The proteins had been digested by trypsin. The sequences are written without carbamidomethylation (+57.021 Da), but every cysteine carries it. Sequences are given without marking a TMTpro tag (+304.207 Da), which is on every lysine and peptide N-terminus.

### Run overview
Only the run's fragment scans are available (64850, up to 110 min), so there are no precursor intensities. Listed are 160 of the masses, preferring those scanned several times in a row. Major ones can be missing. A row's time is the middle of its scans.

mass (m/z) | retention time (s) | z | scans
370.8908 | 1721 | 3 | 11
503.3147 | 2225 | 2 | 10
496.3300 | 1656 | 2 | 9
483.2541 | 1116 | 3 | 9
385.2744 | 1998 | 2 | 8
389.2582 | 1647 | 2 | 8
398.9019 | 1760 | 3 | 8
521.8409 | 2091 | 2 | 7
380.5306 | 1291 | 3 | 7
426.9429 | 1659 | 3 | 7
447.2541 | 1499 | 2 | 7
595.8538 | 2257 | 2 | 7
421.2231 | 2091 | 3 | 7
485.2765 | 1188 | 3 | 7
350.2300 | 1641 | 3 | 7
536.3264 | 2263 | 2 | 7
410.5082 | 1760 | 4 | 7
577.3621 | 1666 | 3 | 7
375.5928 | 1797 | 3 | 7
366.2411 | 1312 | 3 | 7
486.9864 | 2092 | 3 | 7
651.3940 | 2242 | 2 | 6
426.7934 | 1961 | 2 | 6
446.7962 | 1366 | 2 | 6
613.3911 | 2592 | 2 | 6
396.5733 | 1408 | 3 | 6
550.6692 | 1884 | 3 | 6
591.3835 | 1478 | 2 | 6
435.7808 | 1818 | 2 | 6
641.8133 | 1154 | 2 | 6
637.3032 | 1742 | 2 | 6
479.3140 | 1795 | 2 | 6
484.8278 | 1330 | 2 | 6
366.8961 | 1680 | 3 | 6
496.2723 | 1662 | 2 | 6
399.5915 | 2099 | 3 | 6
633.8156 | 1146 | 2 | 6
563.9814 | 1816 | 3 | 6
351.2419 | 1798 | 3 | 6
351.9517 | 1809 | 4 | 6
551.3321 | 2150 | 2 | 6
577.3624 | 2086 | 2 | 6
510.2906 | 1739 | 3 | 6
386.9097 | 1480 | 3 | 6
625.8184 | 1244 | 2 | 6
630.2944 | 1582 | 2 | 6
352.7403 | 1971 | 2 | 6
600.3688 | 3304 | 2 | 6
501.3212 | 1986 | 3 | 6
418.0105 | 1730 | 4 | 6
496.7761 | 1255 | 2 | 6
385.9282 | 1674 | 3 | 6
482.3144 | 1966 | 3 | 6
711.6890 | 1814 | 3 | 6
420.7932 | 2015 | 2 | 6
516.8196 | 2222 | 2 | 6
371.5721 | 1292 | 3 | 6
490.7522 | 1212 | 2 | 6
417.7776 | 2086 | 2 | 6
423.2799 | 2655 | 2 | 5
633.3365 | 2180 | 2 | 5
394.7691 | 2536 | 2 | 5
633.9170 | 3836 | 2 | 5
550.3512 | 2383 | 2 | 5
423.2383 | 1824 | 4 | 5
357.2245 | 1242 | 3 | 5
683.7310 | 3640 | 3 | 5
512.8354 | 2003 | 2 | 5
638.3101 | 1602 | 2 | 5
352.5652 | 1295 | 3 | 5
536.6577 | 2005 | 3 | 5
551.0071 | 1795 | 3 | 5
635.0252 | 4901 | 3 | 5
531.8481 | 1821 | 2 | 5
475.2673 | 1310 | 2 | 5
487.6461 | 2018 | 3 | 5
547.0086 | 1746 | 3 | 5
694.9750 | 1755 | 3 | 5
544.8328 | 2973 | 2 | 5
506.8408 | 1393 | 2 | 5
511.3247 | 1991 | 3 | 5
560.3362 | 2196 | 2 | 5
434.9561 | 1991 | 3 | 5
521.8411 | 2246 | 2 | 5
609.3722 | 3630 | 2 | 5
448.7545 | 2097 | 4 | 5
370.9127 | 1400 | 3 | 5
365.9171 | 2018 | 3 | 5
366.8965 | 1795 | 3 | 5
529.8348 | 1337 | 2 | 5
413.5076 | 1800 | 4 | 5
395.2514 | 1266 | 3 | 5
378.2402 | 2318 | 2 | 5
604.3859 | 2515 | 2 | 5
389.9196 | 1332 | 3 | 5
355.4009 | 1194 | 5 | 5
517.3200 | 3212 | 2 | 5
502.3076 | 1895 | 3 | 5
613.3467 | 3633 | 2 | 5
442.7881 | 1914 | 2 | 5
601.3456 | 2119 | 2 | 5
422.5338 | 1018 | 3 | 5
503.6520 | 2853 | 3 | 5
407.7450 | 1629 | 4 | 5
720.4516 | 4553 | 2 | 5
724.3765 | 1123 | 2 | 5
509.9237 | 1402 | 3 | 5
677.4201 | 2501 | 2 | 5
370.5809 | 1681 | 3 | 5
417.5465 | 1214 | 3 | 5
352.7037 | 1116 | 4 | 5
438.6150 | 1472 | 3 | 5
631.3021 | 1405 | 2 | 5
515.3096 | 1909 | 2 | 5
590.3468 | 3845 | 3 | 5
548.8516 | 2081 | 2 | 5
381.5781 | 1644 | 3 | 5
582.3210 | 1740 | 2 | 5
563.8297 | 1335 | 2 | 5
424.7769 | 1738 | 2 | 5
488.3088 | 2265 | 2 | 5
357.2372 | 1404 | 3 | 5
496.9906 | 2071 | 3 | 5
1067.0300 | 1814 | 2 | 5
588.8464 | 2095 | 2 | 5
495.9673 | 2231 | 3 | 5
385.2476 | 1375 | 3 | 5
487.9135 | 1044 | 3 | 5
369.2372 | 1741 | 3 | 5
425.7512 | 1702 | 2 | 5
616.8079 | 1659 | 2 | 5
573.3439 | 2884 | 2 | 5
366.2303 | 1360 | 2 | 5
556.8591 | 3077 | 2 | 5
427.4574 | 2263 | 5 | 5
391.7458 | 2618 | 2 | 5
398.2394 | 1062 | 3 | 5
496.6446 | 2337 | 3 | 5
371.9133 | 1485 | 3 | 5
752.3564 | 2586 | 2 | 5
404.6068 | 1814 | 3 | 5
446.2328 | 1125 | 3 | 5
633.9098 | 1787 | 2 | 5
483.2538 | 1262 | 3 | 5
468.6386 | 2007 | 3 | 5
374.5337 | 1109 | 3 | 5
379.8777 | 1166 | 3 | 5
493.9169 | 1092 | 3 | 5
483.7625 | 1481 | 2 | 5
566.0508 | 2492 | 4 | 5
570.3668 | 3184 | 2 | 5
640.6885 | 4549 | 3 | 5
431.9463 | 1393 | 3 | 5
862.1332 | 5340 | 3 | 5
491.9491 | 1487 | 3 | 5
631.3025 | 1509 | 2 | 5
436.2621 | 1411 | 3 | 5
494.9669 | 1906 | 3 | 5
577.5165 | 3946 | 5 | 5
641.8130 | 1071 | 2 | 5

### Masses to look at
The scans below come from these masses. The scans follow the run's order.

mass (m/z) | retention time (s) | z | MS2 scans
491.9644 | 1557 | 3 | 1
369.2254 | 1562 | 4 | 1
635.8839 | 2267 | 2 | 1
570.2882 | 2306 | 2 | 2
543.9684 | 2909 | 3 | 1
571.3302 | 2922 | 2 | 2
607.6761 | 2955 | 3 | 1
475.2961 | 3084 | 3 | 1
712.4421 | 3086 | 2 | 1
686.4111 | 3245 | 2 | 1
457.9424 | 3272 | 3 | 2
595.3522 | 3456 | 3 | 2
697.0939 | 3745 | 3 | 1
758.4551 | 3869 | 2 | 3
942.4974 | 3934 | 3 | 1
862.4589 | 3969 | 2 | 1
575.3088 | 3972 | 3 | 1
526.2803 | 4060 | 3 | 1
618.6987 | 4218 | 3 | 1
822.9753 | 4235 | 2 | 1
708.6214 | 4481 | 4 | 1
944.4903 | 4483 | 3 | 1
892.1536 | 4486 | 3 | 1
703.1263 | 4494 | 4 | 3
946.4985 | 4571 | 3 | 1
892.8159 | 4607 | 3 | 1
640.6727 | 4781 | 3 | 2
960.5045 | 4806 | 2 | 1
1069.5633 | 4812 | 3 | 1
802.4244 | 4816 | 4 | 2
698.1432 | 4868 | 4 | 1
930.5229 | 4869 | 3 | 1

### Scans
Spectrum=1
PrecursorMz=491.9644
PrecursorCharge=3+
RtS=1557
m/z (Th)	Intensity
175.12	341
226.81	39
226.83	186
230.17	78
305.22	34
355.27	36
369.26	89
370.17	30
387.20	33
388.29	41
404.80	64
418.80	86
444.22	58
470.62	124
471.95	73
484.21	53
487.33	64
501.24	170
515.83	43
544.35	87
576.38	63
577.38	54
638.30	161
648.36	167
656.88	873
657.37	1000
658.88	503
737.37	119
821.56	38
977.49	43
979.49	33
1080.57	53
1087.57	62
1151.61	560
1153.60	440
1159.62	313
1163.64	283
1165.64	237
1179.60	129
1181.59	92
Interpretation: KVHGGPDR, probability 0.99
Fragment matches: 175.12: y1 +R, 387.20: y3 +PD, 444.22: y4 +G, 501.24: y5 +G, 638.30: y6 +H, 737.37: y7 +V, 369.26: b1++ +K, 418.80: b2++ +V, 487.33: b3++ +H, 515.83: b4++ +G, 544.35: b5++ +G, 370.17: y3-NH3, 484.21: y5-NH3, 305.22: whole tag

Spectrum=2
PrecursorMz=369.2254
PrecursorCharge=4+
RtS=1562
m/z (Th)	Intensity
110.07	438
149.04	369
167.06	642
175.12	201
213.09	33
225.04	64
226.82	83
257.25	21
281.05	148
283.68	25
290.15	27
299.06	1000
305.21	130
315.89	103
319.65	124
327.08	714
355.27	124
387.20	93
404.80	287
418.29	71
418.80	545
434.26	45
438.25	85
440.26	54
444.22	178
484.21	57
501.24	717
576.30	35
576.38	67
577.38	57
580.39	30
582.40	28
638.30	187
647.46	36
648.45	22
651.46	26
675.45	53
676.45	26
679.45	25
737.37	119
Same neutral mass as scan 1, in a different charge state and at about the same time. Shared peaks include that scan's b2++, y1, y3, y4, y5, y6 and y7.
Interpretation: KVHGGPDR, probability 0.99
Fragment matches: 175.12: y1 +R, 290.15: y2 +D, 387.20: y3 +P, 444.22: y4 +G, 501.24: y5 +G, 638.30: y6 +H, 319.65: y6++, 737.37: y7 +V, 418.80: b2++ +KV, 484.21: y5-NH3, 110.07: H immonium, 305.21: whole tag

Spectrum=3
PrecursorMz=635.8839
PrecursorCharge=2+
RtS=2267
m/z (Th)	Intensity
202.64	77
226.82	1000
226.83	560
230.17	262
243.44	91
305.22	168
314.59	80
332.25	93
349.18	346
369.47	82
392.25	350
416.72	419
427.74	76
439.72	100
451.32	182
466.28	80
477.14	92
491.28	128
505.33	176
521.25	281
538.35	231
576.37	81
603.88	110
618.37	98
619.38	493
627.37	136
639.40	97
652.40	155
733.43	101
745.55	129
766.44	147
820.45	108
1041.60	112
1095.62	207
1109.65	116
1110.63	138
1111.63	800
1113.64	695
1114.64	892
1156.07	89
Interpretation: none found

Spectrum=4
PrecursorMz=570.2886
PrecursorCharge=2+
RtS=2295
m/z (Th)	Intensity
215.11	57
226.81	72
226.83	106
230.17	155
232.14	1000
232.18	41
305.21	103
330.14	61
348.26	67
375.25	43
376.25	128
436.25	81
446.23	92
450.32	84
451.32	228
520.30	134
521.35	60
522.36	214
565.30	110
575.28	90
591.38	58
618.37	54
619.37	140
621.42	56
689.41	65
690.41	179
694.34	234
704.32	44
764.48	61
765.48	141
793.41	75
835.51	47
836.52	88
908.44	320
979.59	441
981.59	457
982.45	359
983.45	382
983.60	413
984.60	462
Interpretation: MEEVDGR, probability 0.99
Fragment matches: 232.14: y2 +GR, 446.23: y4 +VD, 575.28: y5 +E, 704.32: y6 +E, 436.25: b1 +M, 565.30: b2 +E, 694.34: b3 +E, 793.41: b4 +V, 908.44: b5 +D, 215.11: y2-NH3, 330.14: y3-NH3, 305.21: whole tag

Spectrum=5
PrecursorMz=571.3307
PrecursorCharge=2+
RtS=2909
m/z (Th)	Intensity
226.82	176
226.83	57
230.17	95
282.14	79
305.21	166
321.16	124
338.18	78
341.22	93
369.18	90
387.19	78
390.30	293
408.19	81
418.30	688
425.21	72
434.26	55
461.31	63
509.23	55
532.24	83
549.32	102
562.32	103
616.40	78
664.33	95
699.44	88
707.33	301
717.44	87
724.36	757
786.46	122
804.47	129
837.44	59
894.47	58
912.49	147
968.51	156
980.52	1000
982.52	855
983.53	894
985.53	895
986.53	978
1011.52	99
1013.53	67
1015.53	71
Interpretation: LPTTSYR, probability 0.98
Fragment matches: 338.18: y2 +YR, 425.21: y3 +S, 724.36: y6 +PTT, 418.30: b1 +L, 616.40: b3 +PT, 717.44: b4 +T, 804.47: b5 +S, 321.16: y2-NH3, 408.19: y3-NH3, 509.23: y4-NH3, 707.33: y6-NH3, 699.44: b4-H2O, 786.46: b5-H2O, 390.30: a1, 562.32: prec-H2O++, 387.19: int. PTTS, 305.21: whole tag

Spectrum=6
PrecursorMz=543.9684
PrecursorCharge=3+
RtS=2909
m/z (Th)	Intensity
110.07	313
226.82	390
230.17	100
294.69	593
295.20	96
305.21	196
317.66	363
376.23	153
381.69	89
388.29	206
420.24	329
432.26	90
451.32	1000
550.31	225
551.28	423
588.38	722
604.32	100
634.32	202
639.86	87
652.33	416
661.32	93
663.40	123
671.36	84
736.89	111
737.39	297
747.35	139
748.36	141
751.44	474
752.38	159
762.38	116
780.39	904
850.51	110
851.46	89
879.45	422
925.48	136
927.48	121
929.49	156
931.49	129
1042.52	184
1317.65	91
Interpretation: DMTQVYHK, probability 0.99
Fragment matches: 451.32: y1 +K, 588.38: y2 +H, 294.69: y2++, 751.44: y3 +Y, 376.23: y3++, 850.51: y4 +V, 420.24: b1 +D, 551.28: b2 +M, 652.33: b3 +T, 780.39: b4 +Q, 879.45: b5 +V, 1042.52: b6 +Y, 634.32: b3-H2O, 762.38: b4-H2O, 851.46: a5, 110.07: H immonium, 305.21: whole tag

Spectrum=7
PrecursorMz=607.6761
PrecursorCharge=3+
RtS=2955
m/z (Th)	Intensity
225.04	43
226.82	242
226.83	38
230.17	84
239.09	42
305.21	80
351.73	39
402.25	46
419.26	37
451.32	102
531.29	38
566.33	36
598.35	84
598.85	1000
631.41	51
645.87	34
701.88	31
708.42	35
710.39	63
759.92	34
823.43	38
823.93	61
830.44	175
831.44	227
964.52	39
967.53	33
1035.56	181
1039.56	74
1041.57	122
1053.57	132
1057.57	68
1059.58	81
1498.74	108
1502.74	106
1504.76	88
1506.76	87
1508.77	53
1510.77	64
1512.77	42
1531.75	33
Interpretation: NFYKEEVQR, probability 0.90
Fragment matches: 402.25: y3 +VQR, 531.29: y4 +E, 701.88: y8++, 419.26: b1 +N, 566.33: b2 +F, 645.87: b5++ +YKE, 710.39: b6++ +E, 759.92: b7++ +V, 305.21: whole tag

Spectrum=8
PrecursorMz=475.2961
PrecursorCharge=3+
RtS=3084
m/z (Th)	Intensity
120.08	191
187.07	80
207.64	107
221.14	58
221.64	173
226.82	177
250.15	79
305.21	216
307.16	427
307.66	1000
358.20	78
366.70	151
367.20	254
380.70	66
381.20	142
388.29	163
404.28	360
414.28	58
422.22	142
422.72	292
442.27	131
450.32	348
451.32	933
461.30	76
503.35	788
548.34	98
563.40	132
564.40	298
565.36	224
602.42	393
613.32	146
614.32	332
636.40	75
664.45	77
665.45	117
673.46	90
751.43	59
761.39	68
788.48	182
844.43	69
Interpretation: VVVADANK, probability 0.99
Fragment matches: 451.32: y1 +K, 565.36: y2 +N, 636.40: y3 +A, 751.43: y4 +D, 404.28: b1 +V, 503.35: b2 +V, 602.42: b3 +V, 673.46: b4 +A, 788.48: b5 +D, 548.34: y2-NH3, 305.21: whole tag

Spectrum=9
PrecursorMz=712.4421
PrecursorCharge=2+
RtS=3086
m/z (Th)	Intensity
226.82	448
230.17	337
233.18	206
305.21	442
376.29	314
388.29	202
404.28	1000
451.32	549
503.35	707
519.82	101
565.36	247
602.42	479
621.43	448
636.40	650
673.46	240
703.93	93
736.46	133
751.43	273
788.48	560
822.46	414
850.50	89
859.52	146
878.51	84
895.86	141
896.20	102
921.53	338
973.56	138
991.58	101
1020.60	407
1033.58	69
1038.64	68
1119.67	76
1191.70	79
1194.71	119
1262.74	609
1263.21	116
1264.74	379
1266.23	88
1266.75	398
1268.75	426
The same neutral mass as scan 8, in a different charge state and at about the same time. Shared peaks include that scan's b2, b3, b4, b5, y1, y2, y3 and y4.
Interpretation: VVVADANK, probability 0.99
Fragment matches: 451.32: y1 +K, 565.36: y2 +N, 636.40: y3 +A, 751.43: y4 +D, 822.46: y5 +A, 921.53: y6 +V, 1020.60: y7 +V, 404.28: b1 +V, 503.35: b2 +V, 602.42: b3 +V, 673.46: b4 +A, 788.48: b5 +D, 859.52: b6 +A, 973.56: b7 +N, 376.29: a1, 703.93: prec-NH3++, 305.21: whole tag

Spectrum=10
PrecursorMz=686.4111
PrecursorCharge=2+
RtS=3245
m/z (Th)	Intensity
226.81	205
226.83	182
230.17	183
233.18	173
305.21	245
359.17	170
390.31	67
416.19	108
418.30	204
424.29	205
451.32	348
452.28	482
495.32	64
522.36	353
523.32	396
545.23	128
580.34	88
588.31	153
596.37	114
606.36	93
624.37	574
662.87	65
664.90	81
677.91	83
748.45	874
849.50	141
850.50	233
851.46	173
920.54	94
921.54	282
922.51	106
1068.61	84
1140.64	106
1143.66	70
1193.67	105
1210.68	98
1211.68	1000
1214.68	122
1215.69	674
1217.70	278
Interpretation: FATPEAK, probability 0.99
Fragment matches: 451.32: y1 +K, 522.36: y2 +A, 748.45: y4 +PE, 849.50: y5 +T, 920.54: y6 +A, 452.28: b1 +F, 523.32: b2 +A, 624.37: b3 +T, 606.36: b3-H2O, 424.29: a1, 495.32: a2, 596.37: a3, 305.21: whole tag

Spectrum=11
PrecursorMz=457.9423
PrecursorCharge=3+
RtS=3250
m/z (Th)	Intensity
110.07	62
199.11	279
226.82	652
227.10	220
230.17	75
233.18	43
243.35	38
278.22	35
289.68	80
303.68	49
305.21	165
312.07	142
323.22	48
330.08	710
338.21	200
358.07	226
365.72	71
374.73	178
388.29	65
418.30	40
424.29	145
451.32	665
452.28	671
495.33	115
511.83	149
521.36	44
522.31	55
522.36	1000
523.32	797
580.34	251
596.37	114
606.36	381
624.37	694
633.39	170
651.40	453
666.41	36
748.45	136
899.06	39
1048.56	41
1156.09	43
The same neutral mass as scan 10, in a different charge state and at about the same time. Recurring here: scan 10's b1, b2, b3, y1, y2 and y4.
Interpretation: FATPEAK, probability 0.99
Fragment matches: 451.32: y1 +K, 522.36: y2 +A, 651.40: y3 +E, 748.45: y4 +P, 374.73: y4++, 452.28: b1 +F, 523.32: b2 +A, 624.37: b3 +T, 633.39: y3-H2O, 365.72: y4-H2O++, 606.36: b3-H2O, 424.29: a1, 495.33: a2, 596.37: a3, 199.11: int. TP, 227.10: int. PE, 305.21: whole tag

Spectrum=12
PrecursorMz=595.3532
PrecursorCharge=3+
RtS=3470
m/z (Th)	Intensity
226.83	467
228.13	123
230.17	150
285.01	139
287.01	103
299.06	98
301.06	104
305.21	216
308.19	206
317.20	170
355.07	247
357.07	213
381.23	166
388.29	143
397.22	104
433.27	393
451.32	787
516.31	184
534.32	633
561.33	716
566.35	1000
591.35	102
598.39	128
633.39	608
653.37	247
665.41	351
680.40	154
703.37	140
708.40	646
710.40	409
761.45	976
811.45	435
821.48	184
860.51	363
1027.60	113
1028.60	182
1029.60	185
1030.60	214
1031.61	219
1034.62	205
Interpretation: GATVQVITGSDK, probability 0.99
Fragment matches: 451.32: y1 +K, 566.35: y2 +D, 653.37: y3 +S, 710.40: y4 +G, 811.45: y5 +T, 433.27: b2 +GA, 534.32: b3 +T, 633.39: b4 +V, 761.45: b5 +Q, 860.51: b6 +V, 397.22: y5-H2O++, 516.31: b3-H2O, 228.13: int. VQ, 305.21: whole tag

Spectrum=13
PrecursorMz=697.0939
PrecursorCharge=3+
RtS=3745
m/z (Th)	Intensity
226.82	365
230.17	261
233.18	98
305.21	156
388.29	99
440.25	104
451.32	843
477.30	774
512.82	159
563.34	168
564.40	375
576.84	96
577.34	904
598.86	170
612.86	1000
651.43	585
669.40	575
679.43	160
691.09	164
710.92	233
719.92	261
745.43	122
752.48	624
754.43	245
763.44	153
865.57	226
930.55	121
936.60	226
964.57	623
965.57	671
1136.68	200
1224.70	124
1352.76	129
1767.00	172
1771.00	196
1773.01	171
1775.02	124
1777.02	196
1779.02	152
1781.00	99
Interpretation: KTDAEALTSLK, probability 0.99
Fragment matches: 451.32: y1 +K, 564.40: y2 +L, 651.43: y3 +S, 752.48: y4 +T, 865.57: y5 +L, 936.60: y6 +A, 1136.68: y8 +AE, 1352.76: y10 +TD, 477.30: b3++ +KTD, 512.82: b4++ +A, 577.34: b5++ +E, 1224.70: b6 +A, 612.86: b6++, 669.40: b7++ +L, 719.92: b8++ +T, 763.44: b9++ +S, 710.92: b8-H2O++, 754.43: b9-H2O++, 691.09: prec-H2O+++, 305.21: whole tag

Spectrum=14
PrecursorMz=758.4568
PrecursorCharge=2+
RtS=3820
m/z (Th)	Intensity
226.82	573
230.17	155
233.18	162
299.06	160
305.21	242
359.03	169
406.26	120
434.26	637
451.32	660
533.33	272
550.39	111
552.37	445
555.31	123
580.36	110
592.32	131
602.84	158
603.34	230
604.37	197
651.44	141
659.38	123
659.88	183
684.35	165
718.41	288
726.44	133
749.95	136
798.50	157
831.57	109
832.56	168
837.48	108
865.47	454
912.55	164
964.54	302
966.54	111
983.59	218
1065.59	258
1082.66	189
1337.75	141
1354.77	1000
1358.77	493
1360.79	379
Interpretation: EVANFVTK, probability 0.99
Fragment matches: 451.32: y1 +K, 552.37: y2 +T, 651.44: y3 +V, 798.50: y4 +F, 912.55: y5 +N, 983.59: y6 +A, 1082.66: y7 +V, 434.26: b1 +E, 533.33: b2 +V, 604.37: b3 +A, 718.41: b4 +N, 865.47: b5 +F, 964.54: b6 +V, 1065.59: b7 +T, 406.26: a1, 837.48: a5, 749.95: prec-NH3++, 305.21: whole tag

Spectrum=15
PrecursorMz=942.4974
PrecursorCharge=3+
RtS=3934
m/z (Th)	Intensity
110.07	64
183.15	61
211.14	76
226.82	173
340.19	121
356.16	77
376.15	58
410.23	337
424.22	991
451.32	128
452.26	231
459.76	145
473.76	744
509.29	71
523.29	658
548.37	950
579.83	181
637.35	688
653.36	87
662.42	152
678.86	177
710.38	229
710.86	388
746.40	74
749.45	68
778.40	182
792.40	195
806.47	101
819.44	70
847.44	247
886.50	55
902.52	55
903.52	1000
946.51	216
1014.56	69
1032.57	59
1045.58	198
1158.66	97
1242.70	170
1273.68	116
Interpretation: GQYGHVVIDM(ox)YPLEPGSNPK, probability 0.99
Fragment matches: 451.32: y1 +K, 548.37: y2 +P, 662.42: y3 +N, 749.45: y4 +S, 806.47: y5 +G, 903.52: y6 +P, 452.26: y6++, 1032.57: y7 +E, 1242.70: y9 +PL, 653.36: b3 +GQY, 710.38: b4 +G, 847.44: b5 +H, 424.22: b5++, 946.51: b6 +V, 473.76: b6++, 1045.58: b7 +V, 523.29: b7++, 1158.66: b8 +I, 579.83: b8++, 1273.68: b9 +D, 637.35: b9++, 710.86: b10++ +M(ox), 792.40: b11++ +Y, 886.50: y6-NH3, 1014.56: y7-H2O, 819.44: a5, 183.15: int. PL-CO, 211.14: int. PL, 340.19: int. PLE, 356.16: int. PGSN, 376.15: int. IDM(ox), 110.07: H immonium

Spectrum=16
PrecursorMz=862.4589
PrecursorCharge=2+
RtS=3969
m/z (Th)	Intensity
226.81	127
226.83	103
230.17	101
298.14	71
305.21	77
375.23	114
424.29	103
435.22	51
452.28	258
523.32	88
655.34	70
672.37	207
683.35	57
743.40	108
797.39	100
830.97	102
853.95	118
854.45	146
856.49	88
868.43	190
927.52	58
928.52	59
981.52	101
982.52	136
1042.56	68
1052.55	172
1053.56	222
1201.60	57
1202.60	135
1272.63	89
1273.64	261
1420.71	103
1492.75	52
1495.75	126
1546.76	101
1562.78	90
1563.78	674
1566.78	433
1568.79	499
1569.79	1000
Interpretation: FACNALAPAEISR, probability 0.99
Fragment matches: 375.23: y3 +ISR, 672.37: y6 +PAE, 743.40: y7 +A, 856.49: y8 +L, 927.52: y9 +A, 1201.60: y11 +CN, 1272.63: y12 +A, 452.28: b1 +F, 523.32: b2 +A, 683.35: b3 +C, 797.39: b4 +N, 868.43: b5 +A, 981.52: b6 +L, 1052.55: b7 +A, 424.29: a1, 853.95: prec-NH3++, 298.14: int. PAE, 305.21: whole tag, 854.45: prec-NH3++ isotope, 928.52: y9 isotope, 1053.56: b7 isotope

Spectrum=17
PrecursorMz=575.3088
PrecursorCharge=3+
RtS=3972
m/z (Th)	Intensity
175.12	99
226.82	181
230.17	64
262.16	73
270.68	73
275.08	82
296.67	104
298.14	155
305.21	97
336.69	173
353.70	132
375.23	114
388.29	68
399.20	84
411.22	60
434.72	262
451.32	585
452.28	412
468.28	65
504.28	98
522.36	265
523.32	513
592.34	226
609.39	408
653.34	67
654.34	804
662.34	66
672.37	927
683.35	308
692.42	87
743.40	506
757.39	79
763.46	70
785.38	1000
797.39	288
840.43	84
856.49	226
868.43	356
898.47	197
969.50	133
Same neutral mass as scan 16, in a different charge state and at about the same time. Shared peaks include that scan's b2, b3, b4, b5, y3, y6, y7 and y8.
Interpretation: FACNALAPAEISR, probability 0.99
Fragment matches: 175.12: y1 +R, 375.23: y3 +IS, 504.28: y4 +E, 672.37: y6 +PA, 336.69: y6++, 743.40: y7 +A, 856.49: y8 +L, 452.28: b1 +F, 523.32: b2 +A, 683.35: b3 +C, 797.39: b4 +N, 868.43: b5 +A, 840.43: a5, 275.08: int. CN, 298.14: int. PAE, 411.22: int. PAEI, 305.21: whole tag

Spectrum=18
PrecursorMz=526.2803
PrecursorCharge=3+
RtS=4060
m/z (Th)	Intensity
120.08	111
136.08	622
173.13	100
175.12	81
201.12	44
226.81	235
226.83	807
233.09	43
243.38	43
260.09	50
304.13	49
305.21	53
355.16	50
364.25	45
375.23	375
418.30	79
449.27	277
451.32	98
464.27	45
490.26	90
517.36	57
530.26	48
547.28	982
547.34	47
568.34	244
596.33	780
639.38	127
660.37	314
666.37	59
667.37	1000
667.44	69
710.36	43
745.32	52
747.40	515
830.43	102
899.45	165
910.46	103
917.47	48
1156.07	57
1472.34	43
Interpretation: SGFAYSIGDSIR, probability 0.99
Fragment matches: 175.12: y1 +R, 375.23: y3 +SI, 490.26: y4 +D, 547.28: y5 +G, 660.37: y6 +I, 747.40: y7 +S, 910.46: y8 +Y, 449.27: b2 +SG, 596.33: b3 +F, 667.37: b4 +A, 830.43: b5 +Y, 917.47: b6 +S, 530.26: y5-NH3, 899.45: b6-H2O, 364.25: a1, 568.34: a3, 639.38: a4, 173.13: int. SI-CO, 201.12: int. SI, 260.09: int. GDS, 120.08: F immonium, 136.08: Y immonium, 305.21: whole tag

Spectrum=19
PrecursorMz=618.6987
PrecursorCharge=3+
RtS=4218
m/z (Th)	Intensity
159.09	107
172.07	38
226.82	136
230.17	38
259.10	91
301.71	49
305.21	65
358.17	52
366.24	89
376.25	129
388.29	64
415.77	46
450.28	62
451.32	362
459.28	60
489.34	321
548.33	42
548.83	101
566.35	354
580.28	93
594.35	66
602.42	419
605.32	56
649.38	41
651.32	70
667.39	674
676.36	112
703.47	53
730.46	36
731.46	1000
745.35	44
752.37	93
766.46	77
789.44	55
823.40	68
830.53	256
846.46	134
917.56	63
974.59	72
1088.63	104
Interpretation: ALLEVSGNVTDK, probability 0.99
Fragment matches: 451.32: y1 +K, 566.35: y2 +D, 667.39: y3 +T, 766.46: y4 +V, 376.25: b1 +A, 489.34: b2 +L, 602.42: b3 +L, 731.46: b4 +E, 830.53: b5 +V, 917.56: b6 +S, 974.59: b7 +G, 1088.63: b8 +N, 548.33: y2-H2O, 649.38: y3-H2O, 703.47: a4, 172.07: int. GN, 259.10: int. SGN, 358.17: int. VSGN, 305.21: whole tag

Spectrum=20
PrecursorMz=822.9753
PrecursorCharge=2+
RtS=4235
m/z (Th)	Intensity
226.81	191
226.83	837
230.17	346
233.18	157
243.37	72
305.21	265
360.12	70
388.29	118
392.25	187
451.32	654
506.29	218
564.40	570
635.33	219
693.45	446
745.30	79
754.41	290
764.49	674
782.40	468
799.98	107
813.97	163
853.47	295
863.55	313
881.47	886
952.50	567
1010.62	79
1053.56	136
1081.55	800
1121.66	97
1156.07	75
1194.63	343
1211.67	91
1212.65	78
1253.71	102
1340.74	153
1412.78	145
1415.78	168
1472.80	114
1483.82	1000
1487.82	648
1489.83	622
Interpretation: unknown

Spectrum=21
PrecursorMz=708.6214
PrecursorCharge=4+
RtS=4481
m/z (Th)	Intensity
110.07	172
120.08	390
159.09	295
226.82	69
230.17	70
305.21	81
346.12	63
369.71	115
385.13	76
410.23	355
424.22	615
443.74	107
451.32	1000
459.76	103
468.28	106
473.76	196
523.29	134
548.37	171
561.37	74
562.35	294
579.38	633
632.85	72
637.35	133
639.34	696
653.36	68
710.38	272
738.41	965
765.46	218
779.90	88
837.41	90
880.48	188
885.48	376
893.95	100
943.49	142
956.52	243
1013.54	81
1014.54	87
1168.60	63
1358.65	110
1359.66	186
Compared with scan 15, the neutral mass is about 5.99 Da heavier. Recurring here: scan 15's b3, b4, b5++, b6++, b7++, b9++, y1 and y2.
Interpretation: GQYGHVVIDMYPLEPGSNPK + a sodium ion in place of a proton (+21.982 Da) (site open), probability 0.90
Fragment matches: 451.32: y1 +K, 548.37: y2 +P, 632.85: y9++, 779.90: y11++ +MY, 837.41: y12++ +D, 893.95: y13++ +I, 943.49: y14++ +V, 653.36: b3 +GQY, 710.38: b4 +G, 424.22: b5++ +H, 473.76: b6++ +V, 523.29: b7++ +V, 637.35: b9++ +ID, 110.07: H immonium, 305.21: whole tag

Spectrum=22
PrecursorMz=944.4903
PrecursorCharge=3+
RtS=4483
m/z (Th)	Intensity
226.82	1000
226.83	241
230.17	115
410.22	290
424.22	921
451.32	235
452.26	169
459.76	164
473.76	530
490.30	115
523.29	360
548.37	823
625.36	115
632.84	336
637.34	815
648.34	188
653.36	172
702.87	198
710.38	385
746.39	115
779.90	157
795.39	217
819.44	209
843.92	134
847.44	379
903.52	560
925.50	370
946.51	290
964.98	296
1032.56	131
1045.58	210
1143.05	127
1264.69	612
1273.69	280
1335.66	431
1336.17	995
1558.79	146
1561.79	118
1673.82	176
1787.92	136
Same neutral mass and time as scan 21, whose b4, b5++, b6++, b7++, b9++, y2, y9++ and y11++ recur. So this is probably the same peptide, although on its own this scan gives no match.
Interpretation: no peptide assigned

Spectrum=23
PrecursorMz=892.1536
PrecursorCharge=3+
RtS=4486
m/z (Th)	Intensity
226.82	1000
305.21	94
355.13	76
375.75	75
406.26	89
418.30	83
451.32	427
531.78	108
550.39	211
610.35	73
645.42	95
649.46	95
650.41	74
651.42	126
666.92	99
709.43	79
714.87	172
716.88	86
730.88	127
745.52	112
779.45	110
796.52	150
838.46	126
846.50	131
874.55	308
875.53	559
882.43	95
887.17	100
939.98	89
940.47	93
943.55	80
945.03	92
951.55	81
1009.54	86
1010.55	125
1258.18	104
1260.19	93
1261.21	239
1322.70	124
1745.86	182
Interpretation: TFGVEIENQHYQQFVVK, probability 0.99
Fragment matches: 451.32: y1 +K, 550.39: y2 +V, 649.46: y3 +V, 796.52: y4 +F, 406.26: b1 +T, 610.35: b3 +FG, 709.43: b4 +V, 838.46: b5 +E, 951.55: b6 +I, 1322.70: b9 +ENQ, 305.21: whole tag

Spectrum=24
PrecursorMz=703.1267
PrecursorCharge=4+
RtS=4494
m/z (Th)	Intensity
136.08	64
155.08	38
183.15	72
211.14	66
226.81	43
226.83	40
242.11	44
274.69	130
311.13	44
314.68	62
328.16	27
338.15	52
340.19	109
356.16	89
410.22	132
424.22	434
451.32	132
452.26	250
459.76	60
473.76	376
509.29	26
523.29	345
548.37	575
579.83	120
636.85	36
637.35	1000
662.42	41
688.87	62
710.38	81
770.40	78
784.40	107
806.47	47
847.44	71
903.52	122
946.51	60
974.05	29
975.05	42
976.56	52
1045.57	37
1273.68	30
Relative to scan 15, the neutral mass is about 15.99 Da lighter. Recurring here: that scan's b9, b9++, y1, y2, y3, y5, y6 and y6++. Shifted by that mass, divided by the ion's charge: scan 15's b11++ to 784.40.
Interpretation: GQYGHVVIDMYPLEPGSNPK, probability 0.99
Fragment matches: 451.32: y1 +K, 548.37: y2 +P, 274.69: y2++, 662.42: y3 +N, 806.47: y5 +GS, 903.52: y6 +P, 452.26: y6++, 710.38: b4, 847.44: b5 +H, 424.22: b5++, 946.51: b6 +V, 473.76: b6++, 1045.57: b7 +V, 523.29: b7++, 579.83: b8++ +I, 1273.68: b9 +D, 637.35: b9++, 784.40: b11++ +MY, 155.08: int. PG, 183.15: int. PL-CO, 211.14: int. PL, 242.11: int. PGS, 340.19: int. PLE, 356.16: int. PGSN, 136.08: Y immonium

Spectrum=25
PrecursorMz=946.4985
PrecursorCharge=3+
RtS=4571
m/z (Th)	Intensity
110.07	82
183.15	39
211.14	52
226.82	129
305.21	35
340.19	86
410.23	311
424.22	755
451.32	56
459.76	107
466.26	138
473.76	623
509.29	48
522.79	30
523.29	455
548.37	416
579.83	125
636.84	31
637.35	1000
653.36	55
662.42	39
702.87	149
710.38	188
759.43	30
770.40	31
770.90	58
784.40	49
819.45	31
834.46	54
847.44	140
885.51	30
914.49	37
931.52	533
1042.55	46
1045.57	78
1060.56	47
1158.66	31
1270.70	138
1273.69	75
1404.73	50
Against scan 24, the neutral mass is about 28.00 Da heavier. Recurring here: that scan's b7++, b8++, b9, b9++, b11++, y1, y2 and y3. Moved by the same mass, divided by the ion's charge: scan 24's y5 to 834.46, y6 to 931.52, y6++ to 466.26.
Interpretation: GQYGHVVIDMYPLEPGS(fo)NPK, probability 0.90
Fragment matches: 451.32: y1 +K, 548.37: y2 +P, 662.42: y3 +N, 834.46: y5 +GS(fo), 931.52: y6 +P, 466.26: y6++, 1060.56: y7 +E, 1270.70: y9 +PL, 653.36: b3 +GQY, 710.38: b4 +G, 847.44: b5 +H, 424.22: b5++, 473.76: b6++ +V, 1045.57: b7 +V, 523.29: b7++, 1158.66: b8 +I, 579.83: b8++, 1273.69: b9 +D, 637.35: b9++, 1404.73: b10 +M, 702.87: b10++, 784.40: b11++ +Y, 759.43: y4-H2O, 914.49: y6-NH3, 1042.55: y7-H2O, 819.45: a5, 183.15: int. PL-CO, 211.14: int. PL, 340.19: int. PLE, 110.07: H immonium, 305.21: whole tag

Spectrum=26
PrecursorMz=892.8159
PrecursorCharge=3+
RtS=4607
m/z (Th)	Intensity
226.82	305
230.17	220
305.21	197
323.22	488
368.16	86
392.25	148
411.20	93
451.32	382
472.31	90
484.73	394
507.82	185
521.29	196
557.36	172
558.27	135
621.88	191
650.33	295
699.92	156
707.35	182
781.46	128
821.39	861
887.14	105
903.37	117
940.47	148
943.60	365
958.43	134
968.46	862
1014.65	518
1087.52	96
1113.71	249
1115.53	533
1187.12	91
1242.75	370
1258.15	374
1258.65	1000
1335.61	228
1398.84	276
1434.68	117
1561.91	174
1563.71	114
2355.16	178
Interpretation: no peptide assigned

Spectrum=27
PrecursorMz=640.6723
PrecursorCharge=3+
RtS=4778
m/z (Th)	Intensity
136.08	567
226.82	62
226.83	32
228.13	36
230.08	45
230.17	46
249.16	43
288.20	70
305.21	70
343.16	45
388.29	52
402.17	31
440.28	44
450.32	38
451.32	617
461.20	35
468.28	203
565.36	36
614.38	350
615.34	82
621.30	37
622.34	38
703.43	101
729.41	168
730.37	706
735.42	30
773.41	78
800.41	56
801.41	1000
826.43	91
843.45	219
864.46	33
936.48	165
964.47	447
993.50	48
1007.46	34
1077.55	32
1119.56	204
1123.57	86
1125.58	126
Interpretation: YFDAYLNDYK, probability 0.99
Fragment matches: 451.32: y1 +K, 614.38: y2 +Y, 729.41: y3 +D, 843.45: y4 +N, 468.28: b1 +Y, 730.37: b3 +FD, 801.41: b4 +A, 964.47: b5 +Y, 1077.55: b6 +L, 826.43: y4-NH3, 440.28: a1, 773.41: a4, 936.48: a5, 228.13: int. LN, 230.08: int. ND, 343.16: int. LND, 136.08: Y immonium, 305.21: whole tag

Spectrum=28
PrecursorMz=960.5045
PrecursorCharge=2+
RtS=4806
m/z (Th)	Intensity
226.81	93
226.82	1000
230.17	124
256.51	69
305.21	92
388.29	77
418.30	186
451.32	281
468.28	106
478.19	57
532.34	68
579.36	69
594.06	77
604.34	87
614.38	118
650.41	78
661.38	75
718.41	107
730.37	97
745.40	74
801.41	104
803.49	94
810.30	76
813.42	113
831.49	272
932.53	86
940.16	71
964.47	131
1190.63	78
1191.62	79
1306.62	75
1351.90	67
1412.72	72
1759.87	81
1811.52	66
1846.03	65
The same neutral mass as scan 27, in a different charge state and at about the same time. Shared peaks include that scan's b1, b3, b4, b5, y1 and y2.
Interpretation: YFDAYLNDYK, probability 0.99
Fragment matches: 451.32: y1 +K, 614.38: y2 +Y, 1190.63: y7, 468.28: b1 +Y, 730.37: b3 +FD, 801.41: b4 +A, 964.47: b5 +Y, 1306.62: b8 +LND, 305.21: whole tag

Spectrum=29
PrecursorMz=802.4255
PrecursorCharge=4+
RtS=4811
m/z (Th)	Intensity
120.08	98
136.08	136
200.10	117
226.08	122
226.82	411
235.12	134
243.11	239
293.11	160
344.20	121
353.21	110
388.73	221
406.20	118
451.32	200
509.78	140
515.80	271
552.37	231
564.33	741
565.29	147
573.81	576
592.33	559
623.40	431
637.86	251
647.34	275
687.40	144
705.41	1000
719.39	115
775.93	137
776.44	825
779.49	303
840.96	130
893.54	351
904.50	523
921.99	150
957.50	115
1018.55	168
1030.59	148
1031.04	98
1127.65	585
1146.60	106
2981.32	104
Interpretation: EGTLAQNQFAYELYFPHNGVATK, probability 0.99
Fragment matches: 451.32: y1 +K, 552.37: y2 +T, 623.40: y3 +A, 779.49: y5 +GV, 893.54: y6 +N, 1030.59: y7 +H, 515.80: y7++, 344.20: y7+++, 1127.65: y8 +P, 564.33: y8++, 637.86: y9++ +F, 719.39: y10++ +Y, 775.93: y11++ +L, 921.99: y13++ +YE, 957.50: y14++ +A, 1031.04: y15++ +F, 592.33: b3 +EGT, 705.41: b4 +L, 776.44: b5 +A, 904.50: b6 +Q, 1018.55: b7 +N, 1146.60: b8 +Q, 687.40: b4-H2O, 200.10: int. AQ, 235.12: int. PH, 243.11: int. QN, 293.11: int. YE, 406.20: int. YEL, 120.08: F immonium, 136.08: Y immonium

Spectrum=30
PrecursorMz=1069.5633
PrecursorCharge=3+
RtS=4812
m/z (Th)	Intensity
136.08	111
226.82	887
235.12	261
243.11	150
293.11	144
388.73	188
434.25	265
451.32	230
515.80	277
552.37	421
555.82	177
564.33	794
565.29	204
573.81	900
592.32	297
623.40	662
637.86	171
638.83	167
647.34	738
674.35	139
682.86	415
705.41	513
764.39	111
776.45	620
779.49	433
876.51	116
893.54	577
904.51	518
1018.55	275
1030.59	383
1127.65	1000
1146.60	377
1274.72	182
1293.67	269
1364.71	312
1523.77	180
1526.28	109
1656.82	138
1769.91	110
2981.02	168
Same neutral mass as scan 29, in a different charge state and at about the same time. Recurring here: scan 29's y3, y5, y6, y7, y7++, y8, y8++ and y9++.
Interpretation: EGTLAQNQFAYELYFPHNGVATK, probability 0.99
Fragment matches: 451.32: y1 +K, 552.37: y2 +T, 623.40: y3 +A, 779.49: y5 +GV, 893.54: y6 +N, 1030.59: y7 +H, 515.80: y7++, 1127.65: y8 +P, 564.33: y8++, 1274.72: y9 +F, 637.86: y9++, 434.25: b1 +E, 592.32: b3 +GT, 705.41: b4 +L, 776.45: b5 +A, 904.51: b6 +Q, 1018.55: b7 +N, 1146.60: b8 +Q, 1293.67: b9 +F, 1364.71: b10 +A, 1656.82: b12 +YE, 1769.91: b13 +L, 876.51: y6-NH3, 555.82: y8-NH3++, 235.12: int. PH, 243.11: int. QN, 293.11: int. YE, 136.08: Y immonium

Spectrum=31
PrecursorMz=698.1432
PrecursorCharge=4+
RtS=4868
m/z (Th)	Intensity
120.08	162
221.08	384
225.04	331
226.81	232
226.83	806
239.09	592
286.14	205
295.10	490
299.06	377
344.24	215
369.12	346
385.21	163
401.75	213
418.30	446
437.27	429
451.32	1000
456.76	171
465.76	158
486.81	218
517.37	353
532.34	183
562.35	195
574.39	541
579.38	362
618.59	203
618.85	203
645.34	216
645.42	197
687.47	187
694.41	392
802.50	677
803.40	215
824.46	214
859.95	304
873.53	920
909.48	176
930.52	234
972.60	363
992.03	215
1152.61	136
Interpretation: IVGIDAVVLSTQHSEEIDQK, probability 0.99
Fragment matches: 451.32: y1 +K, 579.38: y2 +Q, 694.41: y3 +D, 1152.61: y7, 645.34: y8++ +H, 803.40: y11++ +STQ, 859.95: y12++ +L, 909.48: y13++ +V, 418.30: b1 +I, 517.37: b2 +V, 574.39: b3 +G, 687.47: b4 +I, 802.50: b5 +D, 873.53: b6 +A, 972.60: b7 +V, 992.03: b16++, 562.35: y2-NH3, 930.52: prec+++, 286.14: int. GID, 385.21: int. VGID

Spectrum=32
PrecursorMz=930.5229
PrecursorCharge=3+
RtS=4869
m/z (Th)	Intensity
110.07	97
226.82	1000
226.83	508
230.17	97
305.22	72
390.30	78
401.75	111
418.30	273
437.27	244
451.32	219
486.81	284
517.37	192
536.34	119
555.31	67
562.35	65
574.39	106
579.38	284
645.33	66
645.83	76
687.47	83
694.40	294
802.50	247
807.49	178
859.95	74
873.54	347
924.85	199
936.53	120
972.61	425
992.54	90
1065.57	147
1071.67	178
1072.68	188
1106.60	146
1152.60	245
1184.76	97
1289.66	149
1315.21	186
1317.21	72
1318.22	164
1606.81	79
The same neutral mass as scan 31, in a different charge state and at about the same time. The peaks in common include that scan's b6, b7, y1, y2, y3, y7, y8++ and y12++.
Interpretation: IVGIDAVVLSTQHSEEIDQK, probability 0.99
Fragment matches: 451.32: y1 +K, 579.38: y2 +Q, 694.40: y3 +D, 807.49: y4 +I, 936.53: y5 +E, 1065.57: y6 +E, 1152.60: y7 +S, 1289.66: y8 +H, 645.33: y8++, 859.95: y12++, 418.30: b1 +I, 517.37: b2 +V, 574.39: b3 +G, 687.47: b4 +I, 802.50: b5 +D, 873.54: b6 +A, 972.61: b7 +V, 1071.67: b8 +V, 1184.76: b9 +L, 562.35: y2-NH3, 390.30: a1, 924.85: prec-NH3+++, 110.07: H immonium, 305.22: whole tag, 645.83: y8++ isotope, 1072.68: b8 isotope

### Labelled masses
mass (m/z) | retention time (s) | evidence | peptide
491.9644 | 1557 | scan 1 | KVHGGPDR
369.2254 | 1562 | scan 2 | KVHGGPDR
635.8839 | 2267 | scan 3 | not assigned
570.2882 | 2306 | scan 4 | MEEVDGR
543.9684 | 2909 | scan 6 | DMTQVYHK
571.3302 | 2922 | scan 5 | LPTTSYR
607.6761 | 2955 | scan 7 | NFYKEEVQR
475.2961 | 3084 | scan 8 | VVVADANK
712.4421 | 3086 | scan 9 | VVVADANK
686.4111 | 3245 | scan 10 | FATPEAK
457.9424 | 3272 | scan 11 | FATPEAK
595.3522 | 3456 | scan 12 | GATVQVITGSDK
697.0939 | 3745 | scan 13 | KTDAEALTSLK
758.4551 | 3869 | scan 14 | EVANFVTK
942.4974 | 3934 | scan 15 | GQYGHVVIDM(ox)YPLEPGSNPK
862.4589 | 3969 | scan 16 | FACNALAPAEISR
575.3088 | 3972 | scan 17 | FACNALAPAEISR
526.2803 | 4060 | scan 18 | SGFAYSIGDSIR
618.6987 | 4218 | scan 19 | ALLEVSGNVTDK
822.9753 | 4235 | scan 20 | not assigned
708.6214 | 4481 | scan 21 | GQYGHVVIDMYPLEPGSNPK plus a sodium ion in place of a proton (+21.982 Da), site not determined
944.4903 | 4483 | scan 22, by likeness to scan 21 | GQYGHVVIDMYPLEPGSNPK, carrying a sodium ion in place of a proton (+21.982 Da) at an undetermined site
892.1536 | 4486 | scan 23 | TFGVEIENQHYQQFVVK
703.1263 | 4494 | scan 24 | GQYGHVVIDMYPLEPGSNPK
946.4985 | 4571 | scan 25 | GQYGHVVIDMYPLEPGS(fo)NPK
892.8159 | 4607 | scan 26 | not assigned
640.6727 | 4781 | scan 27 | YFDAYLNDYK
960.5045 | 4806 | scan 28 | YFDAYLNDYK
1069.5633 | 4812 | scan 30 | EGTLAQNQFAYELYFPHNGVATK
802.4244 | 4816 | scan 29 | EGTLAQNQFAYELYFPHNGVATK
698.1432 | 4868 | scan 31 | IVGIDAVVLSTQHSEEIDQK
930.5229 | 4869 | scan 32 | IVGIDAVVLSTQHSEEIDQK